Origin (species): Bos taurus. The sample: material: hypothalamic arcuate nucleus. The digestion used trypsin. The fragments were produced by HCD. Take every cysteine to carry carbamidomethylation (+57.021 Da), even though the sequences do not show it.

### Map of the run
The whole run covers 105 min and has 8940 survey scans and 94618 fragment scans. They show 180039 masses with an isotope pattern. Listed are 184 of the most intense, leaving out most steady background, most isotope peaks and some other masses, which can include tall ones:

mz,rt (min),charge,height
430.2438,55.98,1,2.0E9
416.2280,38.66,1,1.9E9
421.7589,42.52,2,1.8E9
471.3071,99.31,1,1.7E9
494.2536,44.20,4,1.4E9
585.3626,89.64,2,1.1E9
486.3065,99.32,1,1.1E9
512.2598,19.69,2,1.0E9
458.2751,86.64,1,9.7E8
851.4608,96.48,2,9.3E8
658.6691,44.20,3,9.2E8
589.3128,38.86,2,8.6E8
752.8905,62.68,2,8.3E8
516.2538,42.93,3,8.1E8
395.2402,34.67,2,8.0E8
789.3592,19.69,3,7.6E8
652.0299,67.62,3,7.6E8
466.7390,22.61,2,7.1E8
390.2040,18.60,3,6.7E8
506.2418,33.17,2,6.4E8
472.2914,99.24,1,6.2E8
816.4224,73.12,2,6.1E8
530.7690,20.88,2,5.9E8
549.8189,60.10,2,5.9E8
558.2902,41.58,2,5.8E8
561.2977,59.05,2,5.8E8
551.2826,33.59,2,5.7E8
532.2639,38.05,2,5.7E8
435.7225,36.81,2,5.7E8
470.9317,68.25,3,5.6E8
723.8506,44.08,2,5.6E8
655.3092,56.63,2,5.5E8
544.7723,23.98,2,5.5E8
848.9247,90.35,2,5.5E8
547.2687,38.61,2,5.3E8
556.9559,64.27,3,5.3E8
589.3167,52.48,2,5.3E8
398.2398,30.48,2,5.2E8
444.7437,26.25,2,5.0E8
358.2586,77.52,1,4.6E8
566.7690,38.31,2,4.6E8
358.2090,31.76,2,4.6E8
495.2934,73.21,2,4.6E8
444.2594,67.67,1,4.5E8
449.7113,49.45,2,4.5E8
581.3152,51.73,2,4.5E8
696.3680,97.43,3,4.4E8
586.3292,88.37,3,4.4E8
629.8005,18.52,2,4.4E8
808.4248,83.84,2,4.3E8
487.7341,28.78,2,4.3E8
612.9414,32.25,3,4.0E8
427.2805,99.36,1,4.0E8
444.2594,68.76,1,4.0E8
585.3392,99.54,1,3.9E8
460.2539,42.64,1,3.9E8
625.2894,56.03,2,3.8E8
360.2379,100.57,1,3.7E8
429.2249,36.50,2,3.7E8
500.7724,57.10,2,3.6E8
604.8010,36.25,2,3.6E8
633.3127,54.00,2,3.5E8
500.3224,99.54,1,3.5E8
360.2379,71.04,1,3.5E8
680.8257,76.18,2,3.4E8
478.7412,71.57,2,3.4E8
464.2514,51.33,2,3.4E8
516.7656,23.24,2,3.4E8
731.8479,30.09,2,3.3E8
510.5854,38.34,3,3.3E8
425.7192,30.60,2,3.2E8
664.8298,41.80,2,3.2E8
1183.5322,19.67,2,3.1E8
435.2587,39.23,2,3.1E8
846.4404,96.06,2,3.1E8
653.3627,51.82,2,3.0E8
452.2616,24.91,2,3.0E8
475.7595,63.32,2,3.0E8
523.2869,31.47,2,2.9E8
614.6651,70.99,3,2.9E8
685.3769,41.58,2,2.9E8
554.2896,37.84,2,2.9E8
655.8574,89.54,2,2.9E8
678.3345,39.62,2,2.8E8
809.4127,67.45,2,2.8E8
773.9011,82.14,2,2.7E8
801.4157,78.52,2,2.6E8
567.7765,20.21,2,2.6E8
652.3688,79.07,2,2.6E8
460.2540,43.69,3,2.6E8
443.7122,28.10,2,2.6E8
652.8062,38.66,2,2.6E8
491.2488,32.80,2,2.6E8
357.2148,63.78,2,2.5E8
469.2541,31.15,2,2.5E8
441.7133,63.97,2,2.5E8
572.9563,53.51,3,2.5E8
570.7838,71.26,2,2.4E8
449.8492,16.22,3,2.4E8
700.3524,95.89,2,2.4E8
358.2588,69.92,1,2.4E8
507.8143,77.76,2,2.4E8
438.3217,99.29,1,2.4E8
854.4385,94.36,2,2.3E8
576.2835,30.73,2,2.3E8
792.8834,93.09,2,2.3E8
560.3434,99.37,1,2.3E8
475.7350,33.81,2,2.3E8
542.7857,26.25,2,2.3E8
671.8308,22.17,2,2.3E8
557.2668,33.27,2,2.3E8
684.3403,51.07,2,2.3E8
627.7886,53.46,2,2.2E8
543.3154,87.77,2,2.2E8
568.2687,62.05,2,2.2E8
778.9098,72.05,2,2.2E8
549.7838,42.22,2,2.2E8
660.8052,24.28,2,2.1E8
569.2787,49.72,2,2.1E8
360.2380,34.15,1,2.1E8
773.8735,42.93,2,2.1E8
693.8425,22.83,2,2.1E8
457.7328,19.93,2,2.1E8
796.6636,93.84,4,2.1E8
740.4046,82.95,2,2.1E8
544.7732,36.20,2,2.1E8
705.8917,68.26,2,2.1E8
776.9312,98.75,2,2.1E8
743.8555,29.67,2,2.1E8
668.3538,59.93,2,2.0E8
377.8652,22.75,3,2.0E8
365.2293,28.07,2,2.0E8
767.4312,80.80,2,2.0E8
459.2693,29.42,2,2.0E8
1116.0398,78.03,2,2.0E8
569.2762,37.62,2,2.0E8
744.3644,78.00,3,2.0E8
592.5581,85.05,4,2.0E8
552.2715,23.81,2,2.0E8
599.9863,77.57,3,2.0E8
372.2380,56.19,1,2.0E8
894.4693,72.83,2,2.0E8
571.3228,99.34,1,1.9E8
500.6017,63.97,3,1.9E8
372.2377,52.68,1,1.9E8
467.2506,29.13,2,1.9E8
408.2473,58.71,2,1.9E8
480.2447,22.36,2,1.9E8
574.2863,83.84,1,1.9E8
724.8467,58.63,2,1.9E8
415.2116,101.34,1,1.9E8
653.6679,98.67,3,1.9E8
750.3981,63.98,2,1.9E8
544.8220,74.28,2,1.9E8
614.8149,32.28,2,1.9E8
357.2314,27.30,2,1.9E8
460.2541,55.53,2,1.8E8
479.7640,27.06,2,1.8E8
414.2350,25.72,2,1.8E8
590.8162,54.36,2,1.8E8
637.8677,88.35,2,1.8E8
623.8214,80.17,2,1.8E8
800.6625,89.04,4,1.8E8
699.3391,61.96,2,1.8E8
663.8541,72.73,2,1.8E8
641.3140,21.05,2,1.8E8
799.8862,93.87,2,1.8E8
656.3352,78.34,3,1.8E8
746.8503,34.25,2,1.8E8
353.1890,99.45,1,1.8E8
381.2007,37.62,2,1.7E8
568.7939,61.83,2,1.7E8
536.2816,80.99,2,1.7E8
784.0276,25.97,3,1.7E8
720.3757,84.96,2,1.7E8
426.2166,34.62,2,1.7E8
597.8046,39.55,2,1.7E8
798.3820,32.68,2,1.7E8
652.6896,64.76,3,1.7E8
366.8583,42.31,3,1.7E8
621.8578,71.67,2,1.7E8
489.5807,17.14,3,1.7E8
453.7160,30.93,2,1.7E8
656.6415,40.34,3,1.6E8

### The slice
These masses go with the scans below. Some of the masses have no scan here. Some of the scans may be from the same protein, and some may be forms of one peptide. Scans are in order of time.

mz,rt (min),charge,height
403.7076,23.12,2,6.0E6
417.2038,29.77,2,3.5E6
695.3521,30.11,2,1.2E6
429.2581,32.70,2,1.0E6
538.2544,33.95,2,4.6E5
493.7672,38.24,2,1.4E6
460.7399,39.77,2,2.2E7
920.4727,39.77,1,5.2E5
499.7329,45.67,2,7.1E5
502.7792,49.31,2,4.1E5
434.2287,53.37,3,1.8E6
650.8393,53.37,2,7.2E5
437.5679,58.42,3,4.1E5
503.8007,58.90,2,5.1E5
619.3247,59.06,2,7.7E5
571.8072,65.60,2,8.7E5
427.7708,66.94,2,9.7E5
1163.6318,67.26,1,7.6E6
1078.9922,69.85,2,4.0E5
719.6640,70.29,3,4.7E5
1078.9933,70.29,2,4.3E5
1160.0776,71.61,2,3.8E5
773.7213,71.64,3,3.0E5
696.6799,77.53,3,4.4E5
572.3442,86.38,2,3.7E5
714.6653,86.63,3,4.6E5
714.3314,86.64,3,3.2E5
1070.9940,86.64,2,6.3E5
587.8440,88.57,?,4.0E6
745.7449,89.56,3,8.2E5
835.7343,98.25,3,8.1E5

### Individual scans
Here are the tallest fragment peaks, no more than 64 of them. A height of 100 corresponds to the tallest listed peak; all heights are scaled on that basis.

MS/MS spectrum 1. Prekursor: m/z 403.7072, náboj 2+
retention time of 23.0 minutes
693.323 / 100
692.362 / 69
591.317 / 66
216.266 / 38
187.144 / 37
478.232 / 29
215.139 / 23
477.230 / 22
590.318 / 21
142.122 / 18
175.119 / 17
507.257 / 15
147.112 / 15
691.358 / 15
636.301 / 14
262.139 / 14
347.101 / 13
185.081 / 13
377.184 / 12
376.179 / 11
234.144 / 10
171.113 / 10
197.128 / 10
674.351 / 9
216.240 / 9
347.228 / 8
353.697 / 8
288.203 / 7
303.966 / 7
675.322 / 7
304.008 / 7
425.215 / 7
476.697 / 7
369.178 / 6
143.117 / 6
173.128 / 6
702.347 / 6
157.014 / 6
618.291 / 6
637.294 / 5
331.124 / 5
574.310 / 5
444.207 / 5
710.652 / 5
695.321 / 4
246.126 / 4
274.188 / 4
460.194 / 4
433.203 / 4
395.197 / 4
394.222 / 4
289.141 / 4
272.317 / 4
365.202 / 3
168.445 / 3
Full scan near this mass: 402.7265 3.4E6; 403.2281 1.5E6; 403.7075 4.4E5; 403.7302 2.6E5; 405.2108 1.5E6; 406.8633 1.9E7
Ion assignments:
| m/z | ion |
|---|---|
| 147.11 | y1 |
| 234.14 | y2 |
| 347.23 | y3 |
| 507.26 | y4 |
| 636.30 | y5 |
| 693.32 | y6 |
| 171.11 | b2 |
| 618.29 | y5-H2O |
| 143.12 | a2 |
| 395.20 | precursor-NH3²⁺ |
| 347.10 | int GEC |
Best match: LGECISK
How sure: 99%
Source protein: CD166 antigen (ALCAM, Q9BH13)

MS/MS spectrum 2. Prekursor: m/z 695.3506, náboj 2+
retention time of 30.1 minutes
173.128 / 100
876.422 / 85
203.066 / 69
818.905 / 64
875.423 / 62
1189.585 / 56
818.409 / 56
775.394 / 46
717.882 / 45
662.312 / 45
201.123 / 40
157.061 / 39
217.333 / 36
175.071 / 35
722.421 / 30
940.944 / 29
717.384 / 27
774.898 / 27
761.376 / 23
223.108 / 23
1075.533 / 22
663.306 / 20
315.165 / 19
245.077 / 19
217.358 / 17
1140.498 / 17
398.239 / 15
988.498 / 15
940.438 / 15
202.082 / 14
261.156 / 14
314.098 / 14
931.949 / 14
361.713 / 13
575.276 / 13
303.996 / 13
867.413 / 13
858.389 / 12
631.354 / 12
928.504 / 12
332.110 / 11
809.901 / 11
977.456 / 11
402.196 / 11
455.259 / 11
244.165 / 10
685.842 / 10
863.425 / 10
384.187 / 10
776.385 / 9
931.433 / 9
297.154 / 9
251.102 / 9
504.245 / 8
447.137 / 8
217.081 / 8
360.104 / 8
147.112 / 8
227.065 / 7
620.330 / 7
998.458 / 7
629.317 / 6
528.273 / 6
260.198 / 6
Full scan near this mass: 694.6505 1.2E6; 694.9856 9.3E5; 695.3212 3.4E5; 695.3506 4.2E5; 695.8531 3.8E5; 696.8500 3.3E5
Ion assignments:
| m/z | ion |
|---|---|
| 147.11 | y1 |
| 261.16 | y2 |
| 504.25 | y4 |
| 575.28 | y5 |
| 662.31 | y6 |
| 761.38 | y7 |
| 875.42 | y8 |
| 988.50 | y9 |
| 1075.53 | y10 |
| 1189.59 | y11 |
| 201.12 | b2 |
| 315.17 | b3 |
| 402.20 | b4 |
| 629.32 | b6 |
| 858.39 | y8-NH3 |
| 297.15 | b3-H2O |
| 384.19 | b4-H2O |
| 173.13 | a2 |
Best match: TVNSLNVSANENK
How sure: 99%
Source protein: a variant or close relative of CD166 antigen (ALCAM, Q9BH13)
Likely also present: SDEDSDGDRPQASPGLGPGPK, 3+, precursor 694.65. Ions: b2 203.07, y2 244.17, b3 332.11, y4 398.24, b4 447.14, y5 455.26, y8 722.42

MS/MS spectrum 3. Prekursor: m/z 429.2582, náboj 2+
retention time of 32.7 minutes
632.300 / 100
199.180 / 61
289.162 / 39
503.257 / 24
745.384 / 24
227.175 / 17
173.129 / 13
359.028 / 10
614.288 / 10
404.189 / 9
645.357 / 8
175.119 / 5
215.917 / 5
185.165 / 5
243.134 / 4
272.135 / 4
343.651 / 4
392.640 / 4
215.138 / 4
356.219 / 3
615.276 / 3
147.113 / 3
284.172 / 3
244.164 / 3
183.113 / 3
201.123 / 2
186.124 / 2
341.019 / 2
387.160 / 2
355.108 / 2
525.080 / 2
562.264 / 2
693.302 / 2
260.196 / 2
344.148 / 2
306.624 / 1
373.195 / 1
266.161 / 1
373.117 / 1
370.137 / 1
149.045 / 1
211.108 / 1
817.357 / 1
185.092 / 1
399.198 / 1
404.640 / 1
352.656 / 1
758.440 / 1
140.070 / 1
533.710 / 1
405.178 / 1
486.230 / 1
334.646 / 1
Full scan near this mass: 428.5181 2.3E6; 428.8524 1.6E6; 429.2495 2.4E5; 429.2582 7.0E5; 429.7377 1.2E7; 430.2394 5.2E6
Ion assignments:
| m/z | ion |
|---|---|
| 147.11 | y1 |
| 244.16 | y2 |
| 266.16 | y5²⁺ |
| 645.36 | y7 |
| 758.44 | y8 |
| 185.17 | a2 |
Best match: VIGGSLSPK
How sure: 90%
Source protein: SURP and G-patch domain containing 2 (SUGP2, A0AAA9T8H1)

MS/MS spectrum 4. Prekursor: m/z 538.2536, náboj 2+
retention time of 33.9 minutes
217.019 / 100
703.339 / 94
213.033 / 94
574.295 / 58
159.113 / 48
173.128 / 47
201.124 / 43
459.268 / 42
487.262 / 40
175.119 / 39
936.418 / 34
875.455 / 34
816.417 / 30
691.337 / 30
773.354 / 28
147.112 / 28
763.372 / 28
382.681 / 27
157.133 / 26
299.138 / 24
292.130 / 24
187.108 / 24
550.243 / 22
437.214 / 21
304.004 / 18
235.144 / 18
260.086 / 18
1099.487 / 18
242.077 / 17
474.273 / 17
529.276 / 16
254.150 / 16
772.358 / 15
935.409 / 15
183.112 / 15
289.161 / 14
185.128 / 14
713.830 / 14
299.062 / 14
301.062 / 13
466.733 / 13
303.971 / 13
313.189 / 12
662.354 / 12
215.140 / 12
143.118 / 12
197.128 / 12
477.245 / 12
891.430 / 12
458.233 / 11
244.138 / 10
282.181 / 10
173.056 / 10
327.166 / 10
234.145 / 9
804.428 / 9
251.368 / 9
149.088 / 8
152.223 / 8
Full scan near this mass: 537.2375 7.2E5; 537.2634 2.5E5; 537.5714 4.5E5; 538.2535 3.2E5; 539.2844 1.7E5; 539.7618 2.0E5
Ion assignments:
| m/z | ion |
|---|---|
| 175.12 | y1 |
| 289.16 | y2 |
| 459.27 | y4 |
| 574.30 | y5 |
| 703.34 | y6 |
| 816.42 | y7 |
| 173.06 | b2 |
| 260.09 | b3 |
| 242.08 | b3-H2O |
Best match: DGSLEDGLNR
How sure: 99%
Source protein: U8 snoRNA-decapping enzyme (NUDT16, A1A4Q9)

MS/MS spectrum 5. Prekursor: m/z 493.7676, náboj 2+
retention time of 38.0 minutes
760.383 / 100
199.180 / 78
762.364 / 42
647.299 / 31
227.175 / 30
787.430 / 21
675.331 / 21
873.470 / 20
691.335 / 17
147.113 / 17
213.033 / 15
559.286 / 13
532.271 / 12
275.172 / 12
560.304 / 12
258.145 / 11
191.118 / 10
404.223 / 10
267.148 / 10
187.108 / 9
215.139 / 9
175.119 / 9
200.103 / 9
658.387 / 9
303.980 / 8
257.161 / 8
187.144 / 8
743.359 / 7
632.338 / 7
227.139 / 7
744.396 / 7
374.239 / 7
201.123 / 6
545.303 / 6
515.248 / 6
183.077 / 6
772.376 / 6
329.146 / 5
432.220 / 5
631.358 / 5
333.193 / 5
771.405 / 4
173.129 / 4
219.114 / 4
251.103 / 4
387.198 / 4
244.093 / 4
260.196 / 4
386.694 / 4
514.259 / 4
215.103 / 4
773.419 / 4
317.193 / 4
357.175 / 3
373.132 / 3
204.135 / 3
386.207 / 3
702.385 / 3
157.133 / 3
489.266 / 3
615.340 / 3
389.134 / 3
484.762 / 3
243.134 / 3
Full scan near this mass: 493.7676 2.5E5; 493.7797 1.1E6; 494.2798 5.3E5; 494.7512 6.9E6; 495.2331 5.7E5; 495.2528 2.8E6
Ion assignments:
| m/z | ion |
|---|---|
| 175.12 | y1 |
| 317.19 | y3 |
| 432.22 | y4 |
| 545.30 | y5 |
| 658.39 | y6 |
| 787.43 | y7 |
| 200.10 | b2 |
| 329.15 | b3 |
| 183.08 | b2-NH3 |
| 484.76 | precursor-H2O²⁺ |
Best match: AQELLDAAR
How sure: 90%
Source protein: E3 ubiquitin-protein ligase LRSAM1 (LRSAM1, Q08E63)

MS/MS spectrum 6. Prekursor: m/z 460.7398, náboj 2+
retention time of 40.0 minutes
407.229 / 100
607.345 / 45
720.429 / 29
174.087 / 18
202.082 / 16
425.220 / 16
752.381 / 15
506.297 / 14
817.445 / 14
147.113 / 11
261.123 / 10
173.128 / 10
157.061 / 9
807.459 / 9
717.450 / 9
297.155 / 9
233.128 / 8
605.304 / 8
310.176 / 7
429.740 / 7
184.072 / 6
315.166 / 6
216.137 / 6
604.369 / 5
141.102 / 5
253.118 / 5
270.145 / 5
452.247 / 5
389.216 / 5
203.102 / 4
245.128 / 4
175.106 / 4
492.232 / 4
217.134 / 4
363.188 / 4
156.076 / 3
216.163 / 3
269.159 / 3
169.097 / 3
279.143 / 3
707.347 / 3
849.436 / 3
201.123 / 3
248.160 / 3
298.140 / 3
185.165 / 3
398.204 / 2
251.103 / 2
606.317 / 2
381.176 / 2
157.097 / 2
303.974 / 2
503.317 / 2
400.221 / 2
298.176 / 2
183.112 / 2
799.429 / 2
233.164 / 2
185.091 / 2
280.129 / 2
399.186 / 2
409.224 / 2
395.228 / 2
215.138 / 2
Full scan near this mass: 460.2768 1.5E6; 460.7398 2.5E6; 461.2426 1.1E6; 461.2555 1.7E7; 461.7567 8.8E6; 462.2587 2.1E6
Ion assignments:
| m/z | ion |
|---|---|
| 147.11 | y1 |
| 363.19 | y3 |
| 492.23 | y4 |
| 752.38 | y6 |
| 849.44 | y7 |
| 425.22 | y7²⁺ |
| 169.10 | b2 |
| 141.10 | a2 |
Best match: APFLETDK
How sure: 90%
Source protein: CD166 antigen (ALCAM, Q9BH13)
Likely also present: NSITVPYK, 2+, precursor 461.26. Ions: b2 202.08, y2 310.18, b3 315.17, y3 407.23, y4 506.30, y5 607.35, y6 720.43, y7 807.46

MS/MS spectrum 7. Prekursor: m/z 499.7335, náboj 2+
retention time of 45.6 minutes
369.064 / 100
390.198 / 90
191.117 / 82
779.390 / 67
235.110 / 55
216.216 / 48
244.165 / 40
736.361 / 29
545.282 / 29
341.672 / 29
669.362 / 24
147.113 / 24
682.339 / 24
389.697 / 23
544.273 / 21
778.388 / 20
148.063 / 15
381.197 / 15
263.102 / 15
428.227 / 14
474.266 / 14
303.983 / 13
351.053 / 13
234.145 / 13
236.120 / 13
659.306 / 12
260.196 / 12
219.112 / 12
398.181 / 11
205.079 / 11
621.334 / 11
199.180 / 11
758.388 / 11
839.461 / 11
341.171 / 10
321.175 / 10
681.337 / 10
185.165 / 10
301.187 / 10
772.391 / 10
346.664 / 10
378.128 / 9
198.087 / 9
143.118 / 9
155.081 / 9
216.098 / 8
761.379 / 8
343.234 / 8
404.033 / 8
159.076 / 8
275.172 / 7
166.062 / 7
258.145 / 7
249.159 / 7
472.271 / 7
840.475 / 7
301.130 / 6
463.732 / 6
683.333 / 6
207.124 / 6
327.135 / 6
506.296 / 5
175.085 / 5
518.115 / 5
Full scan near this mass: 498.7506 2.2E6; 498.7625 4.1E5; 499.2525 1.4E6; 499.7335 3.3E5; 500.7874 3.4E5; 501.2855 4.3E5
Ion assignments:
| m/z | ion |
|---|---|
| 147.11 | y1 |
| 275.17 | y2 |
| 474.27 | y4 |
| 621.33 | y5 |
| 736.36 | y6 |
| 263.10 | b2 |
| 378.13 | b3 |
| 258.15 | y2-NH3 |
| 235.11 | a2 |
Best match: DFDFAQQK
How sure: 90%
Source protein: SURP and G-patch domain containing 2 (SUGP2, A0AAA9T8H1)

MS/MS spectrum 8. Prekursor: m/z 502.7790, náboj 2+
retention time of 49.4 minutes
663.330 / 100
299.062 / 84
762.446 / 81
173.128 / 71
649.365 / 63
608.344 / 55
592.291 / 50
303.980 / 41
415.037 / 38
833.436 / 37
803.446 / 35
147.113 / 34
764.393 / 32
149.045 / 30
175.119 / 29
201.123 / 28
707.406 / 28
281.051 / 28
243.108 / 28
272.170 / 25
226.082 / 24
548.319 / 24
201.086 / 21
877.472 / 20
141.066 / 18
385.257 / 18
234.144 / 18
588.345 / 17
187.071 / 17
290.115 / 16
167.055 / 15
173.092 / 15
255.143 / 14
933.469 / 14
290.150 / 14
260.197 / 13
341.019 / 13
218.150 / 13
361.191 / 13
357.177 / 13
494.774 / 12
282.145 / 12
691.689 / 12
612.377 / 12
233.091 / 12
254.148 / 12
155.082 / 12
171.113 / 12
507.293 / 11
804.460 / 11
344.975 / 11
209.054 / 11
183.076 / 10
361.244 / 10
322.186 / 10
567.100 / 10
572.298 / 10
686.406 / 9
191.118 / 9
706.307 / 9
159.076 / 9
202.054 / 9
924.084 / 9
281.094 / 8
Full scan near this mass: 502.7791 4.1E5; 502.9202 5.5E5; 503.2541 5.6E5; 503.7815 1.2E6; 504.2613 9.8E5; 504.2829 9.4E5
Ion assignments:
| m/z | ion |
|---|---|
| 175.12 | y1 |
| 272.17 | y2 |
| 385.26 | y3 |
| 548.32 | y4 |
| 649.37 | y5 |
| 762.45 | y6 |
| 243.11 | b2 |
| 255.14 | y2-NH3 |
| 226.08 | b2-NH3 |
Best match: NQLTYLPR
How sure: 99%
Source protein: E3 ubiquitin-protein ligase LRSAM1 (LRSAM1, Q08E63)

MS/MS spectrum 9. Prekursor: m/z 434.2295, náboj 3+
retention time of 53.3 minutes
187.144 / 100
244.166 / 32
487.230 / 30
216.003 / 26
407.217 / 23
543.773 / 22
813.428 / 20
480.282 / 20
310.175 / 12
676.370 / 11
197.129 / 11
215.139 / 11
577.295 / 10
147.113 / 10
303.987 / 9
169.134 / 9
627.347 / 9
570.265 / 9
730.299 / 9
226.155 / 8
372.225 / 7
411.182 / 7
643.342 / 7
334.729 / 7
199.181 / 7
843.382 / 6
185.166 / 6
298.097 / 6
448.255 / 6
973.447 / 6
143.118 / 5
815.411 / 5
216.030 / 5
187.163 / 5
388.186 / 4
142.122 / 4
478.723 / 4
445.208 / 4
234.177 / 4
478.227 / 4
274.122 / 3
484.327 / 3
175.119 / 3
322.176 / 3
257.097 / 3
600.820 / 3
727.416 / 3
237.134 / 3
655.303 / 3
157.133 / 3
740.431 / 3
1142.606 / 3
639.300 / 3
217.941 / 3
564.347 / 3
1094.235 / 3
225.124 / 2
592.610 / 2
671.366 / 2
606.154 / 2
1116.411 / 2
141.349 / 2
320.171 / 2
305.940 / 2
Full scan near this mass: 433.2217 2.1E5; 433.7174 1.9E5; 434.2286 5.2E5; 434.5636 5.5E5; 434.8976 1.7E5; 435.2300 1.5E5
Ion assignments:
| m/z | ion |
|---|---|
| 147.11 | y1 |
| 244.17 | y2 |
| 448.26 | y4 |
| 577.30 | y5 |
| 676.37 | y6 |
| 813.43 | y7 |
| 407.22 | y7²⁺ |
| 973.45 | y8 |
| 487.23 | y8²⁺ |
| 543.77 | y9²⁺ |
| 215.14 | b2 |
| 226.16 | y2-H2O |
| 478.23 | y8-H2O²⁺ |
| 478.72 | y8-NH3²⁺ |
| 197.13 | b2-H2O |
| 187.14 | a2 |
| 237.13 | int HV |
| 274.12 | int IC |
| 298.10 | int CH |
| 411.18 | int ICH |
Best match: TIICHVEGFPK
How sure: 99%
Source protein: CD166 antigen (ALCAM, Q9BH13)

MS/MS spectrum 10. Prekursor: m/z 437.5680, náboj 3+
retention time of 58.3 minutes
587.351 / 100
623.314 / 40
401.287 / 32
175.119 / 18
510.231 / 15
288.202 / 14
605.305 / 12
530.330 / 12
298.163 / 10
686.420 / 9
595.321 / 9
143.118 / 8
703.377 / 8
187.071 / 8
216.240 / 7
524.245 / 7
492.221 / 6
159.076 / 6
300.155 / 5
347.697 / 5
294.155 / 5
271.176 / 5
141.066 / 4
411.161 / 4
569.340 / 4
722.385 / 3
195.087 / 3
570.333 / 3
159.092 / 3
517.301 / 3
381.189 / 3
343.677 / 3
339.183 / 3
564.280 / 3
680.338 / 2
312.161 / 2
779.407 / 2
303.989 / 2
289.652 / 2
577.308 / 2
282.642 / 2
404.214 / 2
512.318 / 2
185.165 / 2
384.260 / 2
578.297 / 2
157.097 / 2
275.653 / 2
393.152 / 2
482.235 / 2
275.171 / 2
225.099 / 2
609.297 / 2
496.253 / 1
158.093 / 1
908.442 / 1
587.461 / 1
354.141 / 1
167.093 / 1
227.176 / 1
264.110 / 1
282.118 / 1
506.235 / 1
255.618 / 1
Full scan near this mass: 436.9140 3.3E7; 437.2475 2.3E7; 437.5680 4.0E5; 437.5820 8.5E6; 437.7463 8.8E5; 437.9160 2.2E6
Ion assignments: no ion series assigned
Best match: none found

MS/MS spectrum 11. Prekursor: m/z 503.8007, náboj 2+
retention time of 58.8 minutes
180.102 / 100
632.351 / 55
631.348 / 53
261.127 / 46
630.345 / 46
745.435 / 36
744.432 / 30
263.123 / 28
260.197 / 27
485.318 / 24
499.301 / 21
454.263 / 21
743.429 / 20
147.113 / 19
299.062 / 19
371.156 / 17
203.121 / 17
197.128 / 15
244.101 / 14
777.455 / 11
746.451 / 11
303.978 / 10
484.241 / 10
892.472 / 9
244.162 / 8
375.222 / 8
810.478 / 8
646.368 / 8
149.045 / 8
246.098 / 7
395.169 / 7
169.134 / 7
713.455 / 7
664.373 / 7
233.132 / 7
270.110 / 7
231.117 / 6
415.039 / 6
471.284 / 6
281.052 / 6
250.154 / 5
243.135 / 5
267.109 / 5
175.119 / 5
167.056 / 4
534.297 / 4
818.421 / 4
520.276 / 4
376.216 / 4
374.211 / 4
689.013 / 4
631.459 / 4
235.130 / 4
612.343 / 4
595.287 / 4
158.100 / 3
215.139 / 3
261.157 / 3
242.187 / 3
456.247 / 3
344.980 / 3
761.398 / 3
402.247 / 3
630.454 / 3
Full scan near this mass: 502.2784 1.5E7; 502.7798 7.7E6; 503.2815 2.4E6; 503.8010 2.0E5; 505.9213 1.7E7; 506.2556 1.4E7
Ion assignments: no ion series assigned
Best match: unidentified
Seems to contain ions of: EHQISPGDFPNLR, 3+, precursor 503.92. Ions: y1 175.12, b2 267.11, b3 395.17, y3 402.25, y4 499.30, b5 595.29, y5 646.37, y6 761.40, y7 818.42

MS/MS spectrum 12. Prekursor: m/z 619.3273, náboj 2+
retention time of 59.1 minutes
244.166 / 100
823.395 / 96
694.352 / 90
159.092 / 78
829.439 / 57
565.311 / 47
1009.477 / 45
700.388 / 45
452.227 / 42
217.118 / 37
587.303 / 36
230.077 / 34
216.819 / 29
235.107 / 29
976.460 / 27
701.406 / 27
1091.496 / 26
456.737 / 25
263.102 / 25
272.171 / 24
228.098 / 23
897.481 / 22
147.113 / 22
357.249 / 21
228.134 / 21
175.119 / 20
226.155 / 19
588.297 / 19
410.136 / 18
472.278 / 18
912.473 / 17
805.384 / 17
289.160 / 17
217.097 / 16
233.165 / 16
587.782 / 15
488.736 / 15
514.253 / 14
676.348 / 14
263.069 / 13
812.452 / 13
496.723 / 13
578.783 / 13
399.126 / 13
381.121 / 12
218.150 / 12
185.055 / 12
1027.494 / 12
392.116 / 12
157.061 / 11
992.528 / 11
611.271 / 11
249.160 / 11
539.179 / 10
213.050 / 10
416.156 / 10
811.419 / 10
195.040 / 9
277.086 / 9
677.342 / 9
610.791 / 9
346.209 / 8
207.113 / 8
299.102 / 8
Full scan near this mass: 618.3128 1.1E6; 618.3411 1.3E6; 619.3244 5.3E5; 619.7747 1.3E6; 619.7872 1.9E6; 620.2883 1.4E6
Ion assignments:
| m/z | ion |
|---|---|
| 147.11 | y1 |
| 218.15 | y2 |
| 346.21 | y3 |
| 812.45 | y7-NH3 |
| 157.06 | b2-H2O |
| 228.10 | b3-H2O |
Best match: SSAYQELLQAK
How sure: 90%
Source protein: Regulator of G-protein signaling 7 (RGS7, O46470)
Likely also present: FDM[Oxidation]ELDDLPK, 2+, precursor 619.79. Ions: y2 244.17, b2 263.10, y3 357.25, b3 410.14, y4 472.28, b4 539.18, y5 587.30, y6 700.39, y8 976.46, y9 1091.50

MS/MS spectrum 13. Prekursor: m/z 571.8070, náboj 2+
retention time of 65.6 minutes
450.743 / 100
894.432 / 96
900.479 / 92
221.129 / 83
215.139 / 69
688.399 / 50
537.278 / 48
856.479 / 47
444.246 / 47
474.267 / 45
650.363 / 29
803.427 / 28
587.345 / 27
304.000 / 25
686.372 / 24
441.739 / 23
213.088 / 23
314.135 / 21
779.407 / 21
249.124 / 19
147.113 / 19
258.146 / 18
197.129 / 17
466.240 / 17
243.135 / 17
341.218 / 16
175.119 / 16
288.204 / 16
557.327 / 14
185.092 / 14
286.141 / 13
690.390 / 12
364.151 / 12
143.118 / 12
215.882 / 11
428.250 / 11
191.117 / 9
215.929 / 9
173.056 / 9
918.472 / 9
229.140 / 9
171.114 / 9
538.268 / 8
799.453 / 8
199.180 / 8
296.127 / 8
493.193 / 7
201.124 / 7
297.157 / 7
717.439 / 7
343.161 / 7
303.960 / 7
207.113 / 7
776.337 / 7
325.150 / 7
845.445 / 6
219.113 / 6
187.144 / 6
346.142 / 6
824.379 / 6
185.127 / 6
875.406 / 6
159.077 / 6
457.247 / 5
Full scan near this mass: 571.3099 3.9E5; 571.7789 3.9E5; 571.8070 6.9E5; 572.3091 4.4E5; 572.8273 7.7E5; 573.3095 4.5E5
Ion assignments:
| m/z | ion |
|---|---|
| 175.12 | y1 |
| 288.20 | y2 |
| 474.27 | y4 |
| 688.40 | y6 |
| 803.43 | y7 |
| 900.48 | y8 |
| 450.74 | y8²⁺ |
| 243.14 | b2 |
| 441.74 | y8-H2O²⁺ |
| 215.14 | a2 |
| 296.13 | int PDT-H2O |
| 314.14 | int PDT |
Best match: ELPDTLGELR
How sure: 99%
Source protein: E3 ubiquitin-protein ligase LRSAM1 (LRSAM1, Q08E63)
Likely also present: TFDEIASGFR, 2+, precursor 571.78. Ions: b2 249.12, b3 364.15, y4 466.24, b4 493.19, y5 537.28, y6 650.36, y7 779.41, y8 894.43

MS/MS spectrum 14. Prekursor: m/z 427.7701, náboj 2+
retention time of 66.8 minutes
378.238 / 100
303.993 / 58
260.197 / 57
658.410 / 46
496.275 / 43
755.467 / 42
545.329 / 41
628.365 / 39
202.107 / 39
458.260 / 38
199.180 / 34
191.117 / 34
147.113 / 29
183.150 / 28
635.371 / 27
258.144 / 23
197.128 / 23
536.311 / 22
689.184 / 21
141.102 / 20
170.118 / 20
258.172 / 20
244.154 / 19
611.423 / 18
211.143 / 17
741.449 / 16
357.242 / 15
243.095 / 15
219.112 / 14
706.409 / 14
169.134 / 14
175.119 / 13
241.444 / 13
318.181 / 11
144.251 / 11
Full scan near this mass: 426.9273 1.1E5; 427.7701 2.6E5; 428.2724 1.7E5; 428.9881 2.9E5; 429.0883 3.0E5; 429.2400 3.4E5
Ion assignments:
| m/z | ion |
|---|---|
| 147.11 | y1 |
| 260.20 | y2 |
| 545.33 | y5 |
| 658.41 | y6 |
| 755.47 | y7 |
| 378.24 | y7²⁺ |
| 197.13 | b2 |
| 169.13 | a2 |
| 496.28 | int PLGLD |
Best match: VPLGLDLK
How sure: 98%
Source protein: SURP and G-patch domain containing 2 (SUGP2, A0AAA9T8H1)

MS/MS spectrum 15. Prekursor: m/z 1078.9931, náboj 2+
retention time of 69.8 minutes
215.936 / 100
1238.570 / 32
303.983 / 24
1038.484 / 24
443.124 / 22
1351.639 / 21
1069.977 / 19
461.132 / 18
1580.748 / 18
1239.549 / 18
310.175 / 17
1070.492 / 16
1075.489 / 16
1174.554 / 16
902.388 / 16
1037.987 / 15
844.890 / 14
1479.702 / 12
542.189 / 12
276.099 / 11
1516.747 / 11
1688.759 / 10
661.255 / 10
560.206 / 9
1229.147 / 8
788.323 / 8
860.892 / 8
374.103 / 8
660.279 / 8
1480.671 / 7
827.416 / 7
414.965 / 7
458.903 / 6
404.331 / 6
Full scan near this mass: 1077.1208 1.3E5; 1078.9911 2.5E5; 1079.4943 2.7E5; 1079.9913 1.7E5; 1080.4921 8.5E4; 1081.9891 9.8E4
Ion assignments:
| m/z | ion |
|---|---|
| 310.18 | y2 |
| 827.42 | y7 |
| 1075.49 | y9 |
| 1238.57 | y10 |
| 1351.64 | y11 |
| 1479.70 | y12 |
| 1580.75 | y13 |
| 276.10 | b2 |
| 1174.55 | y10-CH4SO |
| 1516.75 | y13-CH4SO |
| 374.10 | b3-NH3 |
| 461.13 | b4-NH3 |
| 560.21 | b5-NH3 |
| 660.28 | b6-H2O |
| 661.26 | b6-NH3 |
| 788.32 | b7-H2O |
| 902.39 | b8-NH3 |
| 1069.98 | precursor-H2O²⁺ |
| 1070.49 | precursor-NH3²⁺ |
Best match: QM[Oxidation]DSVTQLYTM[Oxidation]TSSLEYK
How sure: 90%
Source protein: CD166 antigen (ALCAM, Q9BH13)

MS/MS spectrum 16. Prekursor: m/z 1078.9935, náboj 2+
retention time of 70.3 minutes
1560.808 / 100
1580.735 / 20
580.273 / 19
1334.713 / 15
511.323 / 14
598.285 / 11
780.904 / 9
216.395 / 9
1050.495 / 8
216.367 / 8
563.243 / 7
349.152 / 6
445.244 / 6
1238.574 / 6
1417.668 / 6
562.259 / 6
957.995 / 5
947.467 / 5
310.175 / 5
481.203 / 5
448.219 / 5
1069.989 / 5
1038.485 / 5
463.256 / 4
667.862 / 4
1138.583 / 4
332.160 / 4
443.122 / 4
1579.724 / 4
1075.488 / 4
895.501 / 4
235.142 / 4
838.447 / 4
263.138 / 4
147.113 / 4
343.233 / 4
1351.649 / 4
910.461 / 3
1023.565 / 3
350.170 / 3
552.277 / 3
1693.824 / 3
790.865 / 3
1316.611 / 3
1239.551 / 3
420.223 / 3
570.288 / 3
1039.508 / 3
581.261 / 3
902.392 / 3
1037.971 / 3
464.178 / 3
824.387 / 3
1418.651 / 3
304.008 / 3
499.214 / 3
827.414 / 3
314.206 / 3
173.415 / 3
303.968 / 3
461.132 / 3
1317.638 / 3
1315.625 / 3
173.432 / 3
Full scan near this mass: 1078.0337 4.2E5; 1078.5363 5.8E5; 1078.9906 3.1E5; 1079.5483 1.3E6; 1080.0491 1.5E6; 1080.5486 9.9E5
Same precursor as scan 15. The peaks in common include that scan's y2, y7, y9, y10, y11 and y13.
Ion assignments:
| m/z | ion |
|---|---|
| 147.11 | y1 |
| 310.18 | y2 |
| 827.41 | y7 |
| 1075.49 | y9 |
| 1238.57 | y10 |
| 1351.65 | y11 |
| 1580.74 | y13 |
| 790.87 | y13²⁺ |
| 461.13 | b4-NH3 |
| 902.39 | b8-NH3 |
| 1069.99 | precursor-H2O²⁺ |
Best match: QM[Oxidation]DSVTQLYTM[Oxidation]TSSLEYK
How sure: 90%
Source protein: CD166 antigen (ALCAM, Q9BH13)

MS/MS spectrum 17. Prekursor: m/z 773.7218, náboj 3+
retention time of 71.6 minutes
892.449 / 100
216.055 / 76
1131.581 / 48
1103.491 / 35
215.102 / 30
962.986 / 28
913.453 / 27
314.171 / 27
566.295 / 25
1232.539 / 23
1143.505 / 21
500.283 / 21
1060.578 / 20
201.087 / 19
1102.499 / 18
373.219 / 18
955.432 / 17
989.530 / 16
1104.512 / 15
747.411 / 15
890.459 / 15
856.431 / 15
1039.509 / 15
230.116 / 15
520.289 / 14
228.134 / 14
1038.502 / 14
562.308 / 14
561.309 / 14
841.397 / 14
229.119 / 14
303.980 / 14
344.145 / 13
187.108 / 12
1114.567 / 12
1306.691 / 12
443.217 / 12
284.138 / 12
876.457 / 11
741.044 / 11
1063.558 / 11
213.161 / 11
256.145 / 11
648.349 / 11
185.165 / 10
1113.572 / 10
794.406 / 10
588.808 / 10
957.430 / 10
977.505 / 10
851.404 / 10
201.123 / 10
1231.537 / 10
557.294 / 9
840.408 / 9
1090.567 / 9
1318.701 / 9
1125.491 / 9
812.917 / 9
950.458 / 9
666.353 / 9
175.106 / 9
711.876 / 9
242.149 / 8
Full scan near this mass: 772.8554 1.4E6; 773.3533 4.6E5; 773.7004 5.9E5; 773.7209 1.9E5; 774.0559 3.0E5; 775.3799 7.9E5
Ion assignments:
| m/z | ion |
|---|---|
| 373.22 | y3 |
| 520.29 | y4 |
| 648.35 | y5 |
| 747.41 | y6 |
| 876.46 | y7 |
| 977.51 | y8 |
| 1131.58 | y10 |
| 566.30 | y10²⁺ |
| 1113.57 | y10-H2O |
| 1114.57 | y10-NH3 |
| 557.29 | y10-H2O²⁺ |
| 962.99 | y18-H2O²⁺ |
| 175.11 | a2 |
Best match: TTSSPDVTLATNPGTEVQFPTR
How sure: 90%
Source protein: SURP and G-patch domain containing 2 (SUGP2, A0AAA9T8H1)

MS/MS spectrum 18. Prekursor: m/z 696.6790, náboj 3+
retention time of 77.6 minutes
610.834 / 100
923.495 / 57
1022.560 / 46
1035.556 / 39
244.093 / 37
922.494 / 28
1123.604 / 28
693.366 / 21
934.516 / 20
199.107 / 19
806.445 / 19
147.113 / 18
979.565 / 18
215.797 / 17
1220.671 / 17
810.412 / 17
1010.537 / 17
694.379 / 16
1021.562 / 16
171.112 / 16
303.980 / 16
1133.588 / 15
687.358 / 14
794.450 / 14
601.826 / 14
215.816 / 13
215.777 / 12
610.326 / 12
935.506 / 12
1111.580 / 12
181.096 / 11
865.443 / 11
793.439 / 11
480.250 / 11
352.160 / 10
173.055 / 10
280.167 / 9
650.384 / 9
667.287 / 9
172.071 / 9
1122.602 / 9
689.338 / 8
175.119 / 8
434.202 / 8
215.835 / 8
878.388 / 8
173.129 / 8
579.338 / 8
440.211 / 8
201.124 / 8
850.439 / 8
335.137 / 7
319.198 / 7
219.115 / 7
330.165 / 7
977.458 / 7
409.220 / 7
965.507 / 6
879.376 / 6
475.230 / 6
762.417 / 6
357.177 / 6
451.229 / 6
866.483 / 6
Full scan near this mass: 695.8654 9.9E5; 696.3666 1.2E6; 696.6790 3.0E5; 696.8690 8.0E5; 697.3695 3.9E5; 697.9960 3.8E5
Ion assignments:
| m/z | ion |
|---|---|
| 147.11 | y1 |
| 650.38 | y5 |
| 810.41 | y6 |
| 923.50 | y7 |
| 1010.54 | y8 |
| 1111.58 | y9 |
| 667.29 | b6 |
| 878.39 | b8 |
| 977.46 | b9 |
Best match: EM[Oxidation]GPHVPNVTSLCLQYVK
How sure: 90%
Source protein: Cullin associated and neddylation dissociated 2 (putative) (CAND2, E1BNE2)
Likely also present: GNPTVEVDLFTAK, 2+, precursor 695.86. Ions: b2 172.07, y3 319.20, y6 694.38, y8 922.49, y9 1021.56, y10 1122.60

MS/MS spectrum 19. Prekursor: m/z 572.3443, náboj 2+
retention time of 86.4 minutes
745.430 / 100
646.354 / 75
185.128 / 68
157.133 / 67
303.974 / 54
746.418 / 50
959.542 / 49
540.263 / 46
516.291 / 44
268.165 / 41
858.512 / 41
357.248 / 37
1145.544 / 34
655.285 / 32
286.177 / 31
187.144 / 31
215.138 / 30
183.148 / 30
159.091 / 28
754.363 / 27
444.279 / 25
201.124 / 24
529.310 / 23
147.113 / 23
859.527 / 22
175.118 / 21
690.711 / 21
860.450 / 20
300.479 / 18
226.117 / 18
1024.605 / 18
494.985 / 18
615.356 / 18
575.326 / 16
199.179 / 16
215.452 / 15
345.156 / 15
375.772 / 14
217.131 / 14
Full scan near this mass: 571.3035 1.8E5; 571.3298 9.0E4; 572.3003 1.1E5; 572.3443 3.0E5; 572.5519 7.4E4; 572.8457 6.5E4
Ion assignments:
| m/z | ion |
|---|---|
| 147.11 | y1 |
| 357.25 | y3 |
| 444.28 | y4 |
| 575.33 | y5 |
| 646.35 | y6 |
| 745.43 | y7 |
| 858.51 | y8 |
| 959.54 | y9 |
| 185.13 | b2 |
| 286.18 | b3 |
| 268.17 | b3-H2O |
| 157.13 | a2 |
| 187.14 | int LT-CO |
| 215.14 | int LT |
Best match: ALTLVAMSPLK
How sure: 99%
Source protein: Cullin associated and neddylation dissociated 2 (putative) (CAND2, E1BNE2)

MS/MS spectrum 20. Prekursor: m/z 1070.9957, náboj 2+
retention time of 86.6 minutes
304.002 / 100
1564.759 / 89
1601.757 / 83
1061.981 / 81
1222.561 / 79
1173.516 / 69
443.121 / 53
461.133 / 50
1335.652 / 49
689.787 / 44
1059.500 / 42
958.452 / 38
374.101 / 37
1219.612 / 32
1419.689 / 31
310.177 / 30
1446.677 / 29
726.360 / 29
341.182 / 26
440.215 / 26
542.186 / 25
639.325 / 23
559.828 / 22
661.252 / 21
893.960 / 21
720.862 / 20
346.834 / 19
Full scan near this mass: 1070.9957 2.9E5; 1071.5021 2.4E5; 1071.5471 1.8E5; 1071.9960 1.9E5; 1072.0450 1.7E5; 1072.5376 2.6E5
Compared with scan 15, this peptide measures about 15.99 Da lighter. Recurring here: scan 15's y2. Shifted by that mass: that scan's y9 to 1059.50, y10 to 1222.56, y11 to 1335.65, y13 to 1564.76.
Ion assignments:
| m/z | ion |
|---|---|
| 310.18 | y2 |
| 639.33 | y5 |
| 726.36 | y6 |
| 958.45 | y8 |
| 1059.50 | y9 |
| 1222.56 | y10 |
| 1335.65 | y11 |
| 1564.76 | y13 |
| 1446.68 | y12-NH3 |
| 374.10 | b3-NH3 |
| 461.13 | b4-NH3 |
| 661.25 | b6-NH3 |
| 1061.98 | precursor-H2O²⁺ |
Best match: QM[Oxidation]DSVTQLYTMTSSLEYK
How sure: 90%
Source protein: CD166 antigen (ALCAM, Q9BH13)

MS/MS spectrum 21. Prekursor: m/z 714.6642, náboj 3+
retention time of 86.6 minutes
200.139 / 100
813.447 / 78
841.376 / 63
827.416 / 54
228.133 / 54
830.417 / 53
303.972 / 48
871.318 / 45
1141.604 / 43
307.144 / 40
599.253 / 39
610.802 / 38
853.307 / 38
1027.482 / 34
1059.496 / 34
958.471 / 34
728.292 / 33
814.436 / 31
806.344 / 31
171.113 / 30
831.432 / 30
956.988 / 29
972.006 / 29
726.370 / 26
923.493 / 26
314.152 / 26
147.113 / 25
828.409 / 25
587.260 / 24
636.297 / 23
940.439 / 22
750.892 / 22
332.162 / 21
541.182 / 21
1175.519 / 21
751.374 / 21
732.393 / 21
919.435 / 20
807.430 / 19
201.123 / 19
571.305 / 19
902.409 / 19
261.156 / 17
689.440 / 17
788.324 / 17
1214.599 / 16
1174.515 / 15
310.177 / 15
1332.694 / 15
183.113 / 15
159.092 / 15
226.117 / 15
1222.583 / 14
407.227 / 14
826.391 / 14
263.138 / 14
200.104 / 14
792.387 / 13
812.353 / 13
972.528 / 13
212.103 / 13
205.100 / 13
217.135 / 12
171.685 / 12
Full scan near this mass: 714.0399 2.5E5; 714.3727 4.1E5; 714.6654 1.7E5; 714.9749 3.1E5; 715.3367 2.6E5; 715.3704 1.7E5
Ion assignments:
| m/z | ion |
|---|---|
| 147.11 | y1 |
| 310.18 | y2 |
| 726.37 | y6 |
| 827.42 | y7 |
| 958.47 | y8 |
| 1059.50 | y9 |
| 1222.58 | y10 |
| 806.34 | b7 |
| 919.44 | b8 |
| 940.44 | y8-H2O |
| 212.10 | b2-CH4SO |
| 788.32 | b7-H2O |
| 902.41 | b8-NH3 |
Best match: QM[Oxidation]DSVTQLYTMTSSLEYK with an M+1 precursor
How sure: 90%
Source protein: CD166 antigen (ALCAM, Q9BH13)

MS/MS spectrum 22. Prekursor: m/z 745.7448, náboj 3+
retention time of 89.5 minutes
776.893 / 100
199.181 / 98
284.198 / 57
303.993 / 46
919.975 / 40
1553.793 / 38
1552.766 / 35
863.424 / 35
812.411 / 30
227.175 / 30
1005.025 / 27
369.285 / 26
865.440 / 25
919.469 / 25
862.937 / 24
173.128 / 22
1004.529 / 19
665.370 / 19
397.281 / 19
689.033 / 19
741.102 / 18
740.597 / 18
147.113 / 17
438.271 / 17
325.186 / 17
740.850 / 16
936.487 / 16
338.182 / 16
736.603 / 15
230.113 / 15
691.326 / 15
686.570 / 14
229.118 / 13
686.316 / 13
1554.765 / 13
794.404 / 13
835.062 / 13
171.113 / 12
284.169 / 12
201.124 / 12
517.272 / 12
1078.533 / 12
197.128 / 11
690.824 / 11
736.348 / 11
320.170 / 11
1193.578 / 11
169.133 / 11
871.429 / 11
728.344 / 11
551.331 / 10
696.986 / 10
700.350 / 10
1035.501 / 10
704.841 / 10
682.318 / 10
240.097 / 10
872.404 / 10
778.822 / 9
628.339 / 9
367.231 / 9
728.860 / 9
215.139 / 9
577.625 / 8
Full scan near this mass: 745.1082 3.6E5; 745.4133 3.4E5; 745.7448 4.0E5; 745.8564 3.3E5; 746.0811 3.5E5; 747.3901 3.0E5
Ion assignments:
| m/z | ion |
|---|---|
| 147.11 | y1 |
| 284.17 | y2 |
| 551.33 | y5 |
| 665.37 | y7 |
| 794.40 | y8 |
| 865.44 | y9 |
| 936.49 | y10 |
| 1193.58 | y12 |
| 1552.77 | y15 |
| 776.89 | y15²⁺ |
| 812.41 | y16²⁺ |
| 862.94 | y17²⁺ |
| 919.47 | y18²⁺ |
| 1004.53 | y20²⁺ |
| 227.18 | b2 |
| 284.20 | b3 |
| 397.28 | b4 |
| 199.18 | a2 |
| 369.29 | a4 |
| 169.13 | int PV-CO |
| 171.11 | int IG |
| 197.13 | int PV |
| 215.14 | int LT |
| 325.19 | int GPGL |
| 919.98 | y18²⁺ M+1 |
| 1005.03 | y20²⁺ M+1 |
Best match: LIGLLTAPVYEQAAEGGPGLHK with an M+1 precursor
How sure: 99%
Source protein: Cullin associated and neddylation dissociated 2 (putative) (CAND2, E1BNE2)

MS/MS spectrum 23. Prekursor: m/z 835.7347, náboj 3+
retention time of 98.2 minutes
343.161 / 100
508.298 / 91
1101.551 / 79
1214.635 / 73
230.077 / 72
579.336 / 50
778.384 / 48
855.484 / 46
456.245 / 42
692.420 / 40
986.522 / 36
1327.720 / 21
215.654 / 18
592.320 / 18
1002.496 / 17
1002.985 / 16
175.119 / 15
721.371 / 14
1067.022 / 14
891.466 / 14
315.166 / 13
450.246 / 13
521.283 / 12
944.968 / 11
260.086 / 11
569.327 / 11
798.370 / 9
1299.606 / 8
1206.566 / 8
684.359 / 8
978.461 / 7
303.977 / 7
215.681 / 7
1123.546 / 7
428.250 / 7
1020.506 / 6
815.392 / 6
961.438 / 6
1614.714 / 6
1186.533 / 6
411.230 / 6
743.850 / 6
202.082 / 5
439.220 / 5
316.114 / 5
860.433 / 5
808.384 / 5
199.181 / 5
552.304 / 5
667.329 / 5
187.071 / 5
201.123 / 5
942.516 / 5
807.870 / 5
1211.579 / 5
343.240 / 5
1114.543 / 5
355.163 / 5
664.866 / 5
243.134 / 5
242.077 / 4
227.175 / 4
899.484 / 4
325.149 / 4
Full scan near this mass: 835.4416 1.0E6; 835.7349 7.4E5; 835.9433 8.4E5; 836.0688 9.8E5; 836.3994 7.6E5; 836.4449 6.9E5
Ion assignments:
| m/z | ion |
|---|---|
| 175.12 | y1 |
| 450.25 | y4 |
| 521.28 | y5 |
| 592.32 | y6 |
| 721.37 | y7 |
| 778.38 | y8 |
| 891.47 | y9 |
| 1020.51 | y10 |
| 1206.57 | y12 |
| 944.97 | y18²⁺ |
| 1002.50 | y19²⁺ |
| 1067.02 | y20²⁺ |
| 1123.55 | y21²⁺ |
| 260.09 | b3 |
| 1186.53 | b11 |
| 1299.61 | b12 |
| 1614.71 | b15 |
| 807.87 | b15²⁺ |
| 1114.54 | y21-H2O²⁺ |
| 242.08 | b3-H2O |
| 355.16 | b4-H2O |
| 316.11 | int GEE |
Best match: DGSLEDGLNRELGEELGEAAGAFR
How sure: 99%
Source protein: U8 snoRNA-decapping enzyme (NUDT16, A1A4Q9)

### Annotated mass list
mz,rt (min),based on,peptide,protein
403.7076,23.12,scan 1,LGECISK,ALCAM
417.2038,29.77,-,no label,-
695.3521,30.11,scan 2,TVNSLNVSANENK,a variant or close relative of ALCAM
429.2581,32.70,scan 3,VIGGSLSPK,SUGP2
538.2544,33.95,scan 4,DGSLEDGLNR,NUDT16
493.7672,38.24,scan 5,AQELLDAAR,LRSAM1
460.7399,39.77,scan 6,APFLETDK,ALCAM
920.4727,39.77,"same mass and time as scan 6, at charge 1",APFLETDK,ALCAM
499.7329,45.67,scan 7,DFDFAQQK,SUGP2
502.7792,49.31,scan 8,NQLTYLPR,LRSAM1
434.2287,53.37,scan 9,TIICHVEGFPK,ALCAM
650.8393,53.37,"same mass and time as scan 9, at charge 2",TIICHVEGFPK,ALCAM
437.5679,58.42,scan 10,no label,-
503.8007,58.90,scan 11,no label,-
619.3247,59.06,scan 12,SSAYQELLQAK,RGS7
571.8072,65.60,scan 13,ELPDTLGELR,LRSAM1
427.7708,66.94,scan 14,VPLGLDLK,SUGP2
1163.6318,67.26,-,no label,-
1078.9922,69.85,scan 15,QM[Oxidation]DSVTQLYTM[Oxidation]TSSLEYK,ALCAM
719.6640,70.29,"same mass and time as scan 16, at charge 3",QM[Oxidation]DSVTQLYTM[Oxidation]TSSLEYK,ALCAM
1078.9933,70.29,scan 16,QM[Oxidation]DSVTQLYTM[Oxidation]TSSLEYK,ALCAM
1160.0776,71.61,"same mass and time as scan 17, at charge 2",TTSSPDVTLATNPGTEVQFPTR,SUGP2
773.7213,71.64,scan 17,TTSSPDVTLATNPGTEVQFPTR,SUGP2
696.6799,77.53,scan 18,EM[Oxidation]GPHVPNVTSLCLQYVK,CAND2
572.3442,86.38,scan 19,ALTLVAMSPLK,CAND2
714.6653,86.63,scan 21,QM[Oxidation]DSVTQLYTMTSSLEYK with an M+1 precursor,ALCAM
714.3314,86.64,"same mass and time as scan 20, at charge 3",QM[Oxidation]DSVTQLYTMTSSLEYK,ALCAM
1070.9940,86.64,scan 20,QM[Oxidation]DSVTQLYTMTSSLEYK,ALCAM
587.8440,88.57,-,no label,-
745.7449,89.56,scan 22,LIGLLTAPVYEQAAEGGPGLHK with an M+1 precursor,CAND2
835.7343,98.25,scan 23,DGSLEDGLNRELGEELGEAAGAFR,NUDT16

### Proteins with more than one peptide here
- Scans 1, 2, 6, 9, 15, 16, 20 and 21: 5 peptides of CD166 antigen (ALCAM, Q9BH13) or of its close relatives.
- Scans 3, 7, 14 and 17: 4 peptides of SURP and G-patch domain containing 2 (SUGP2, A0AAA9T8H1). These scans cover residues 295-316, 318-325, 617-625 and 1037-1044 of its 1118 residues.
- Scans 4 and 23: 2 peptides of U8 snoRNA-decapping enzyme (NUDT16, A1A4Q9). These scans cover residues 66-89 of its 195 residues.
- Scans 5, 8 and 13: 3 peptides of E3 ubiquitin-protein ligase LRSAM1 (LRSAM1, Q08E63). These scans cover residues 114-121, 141-150 and 626-634 of its 724 residues.
- Scans 18, 19 and 22: 3 peptides of Cullin associated and neddylation dissociated 2 (putative) (CAND2, E1BNE2). These scans cover residues 292-309, 633-643 and 777-798 of its 1236 residues.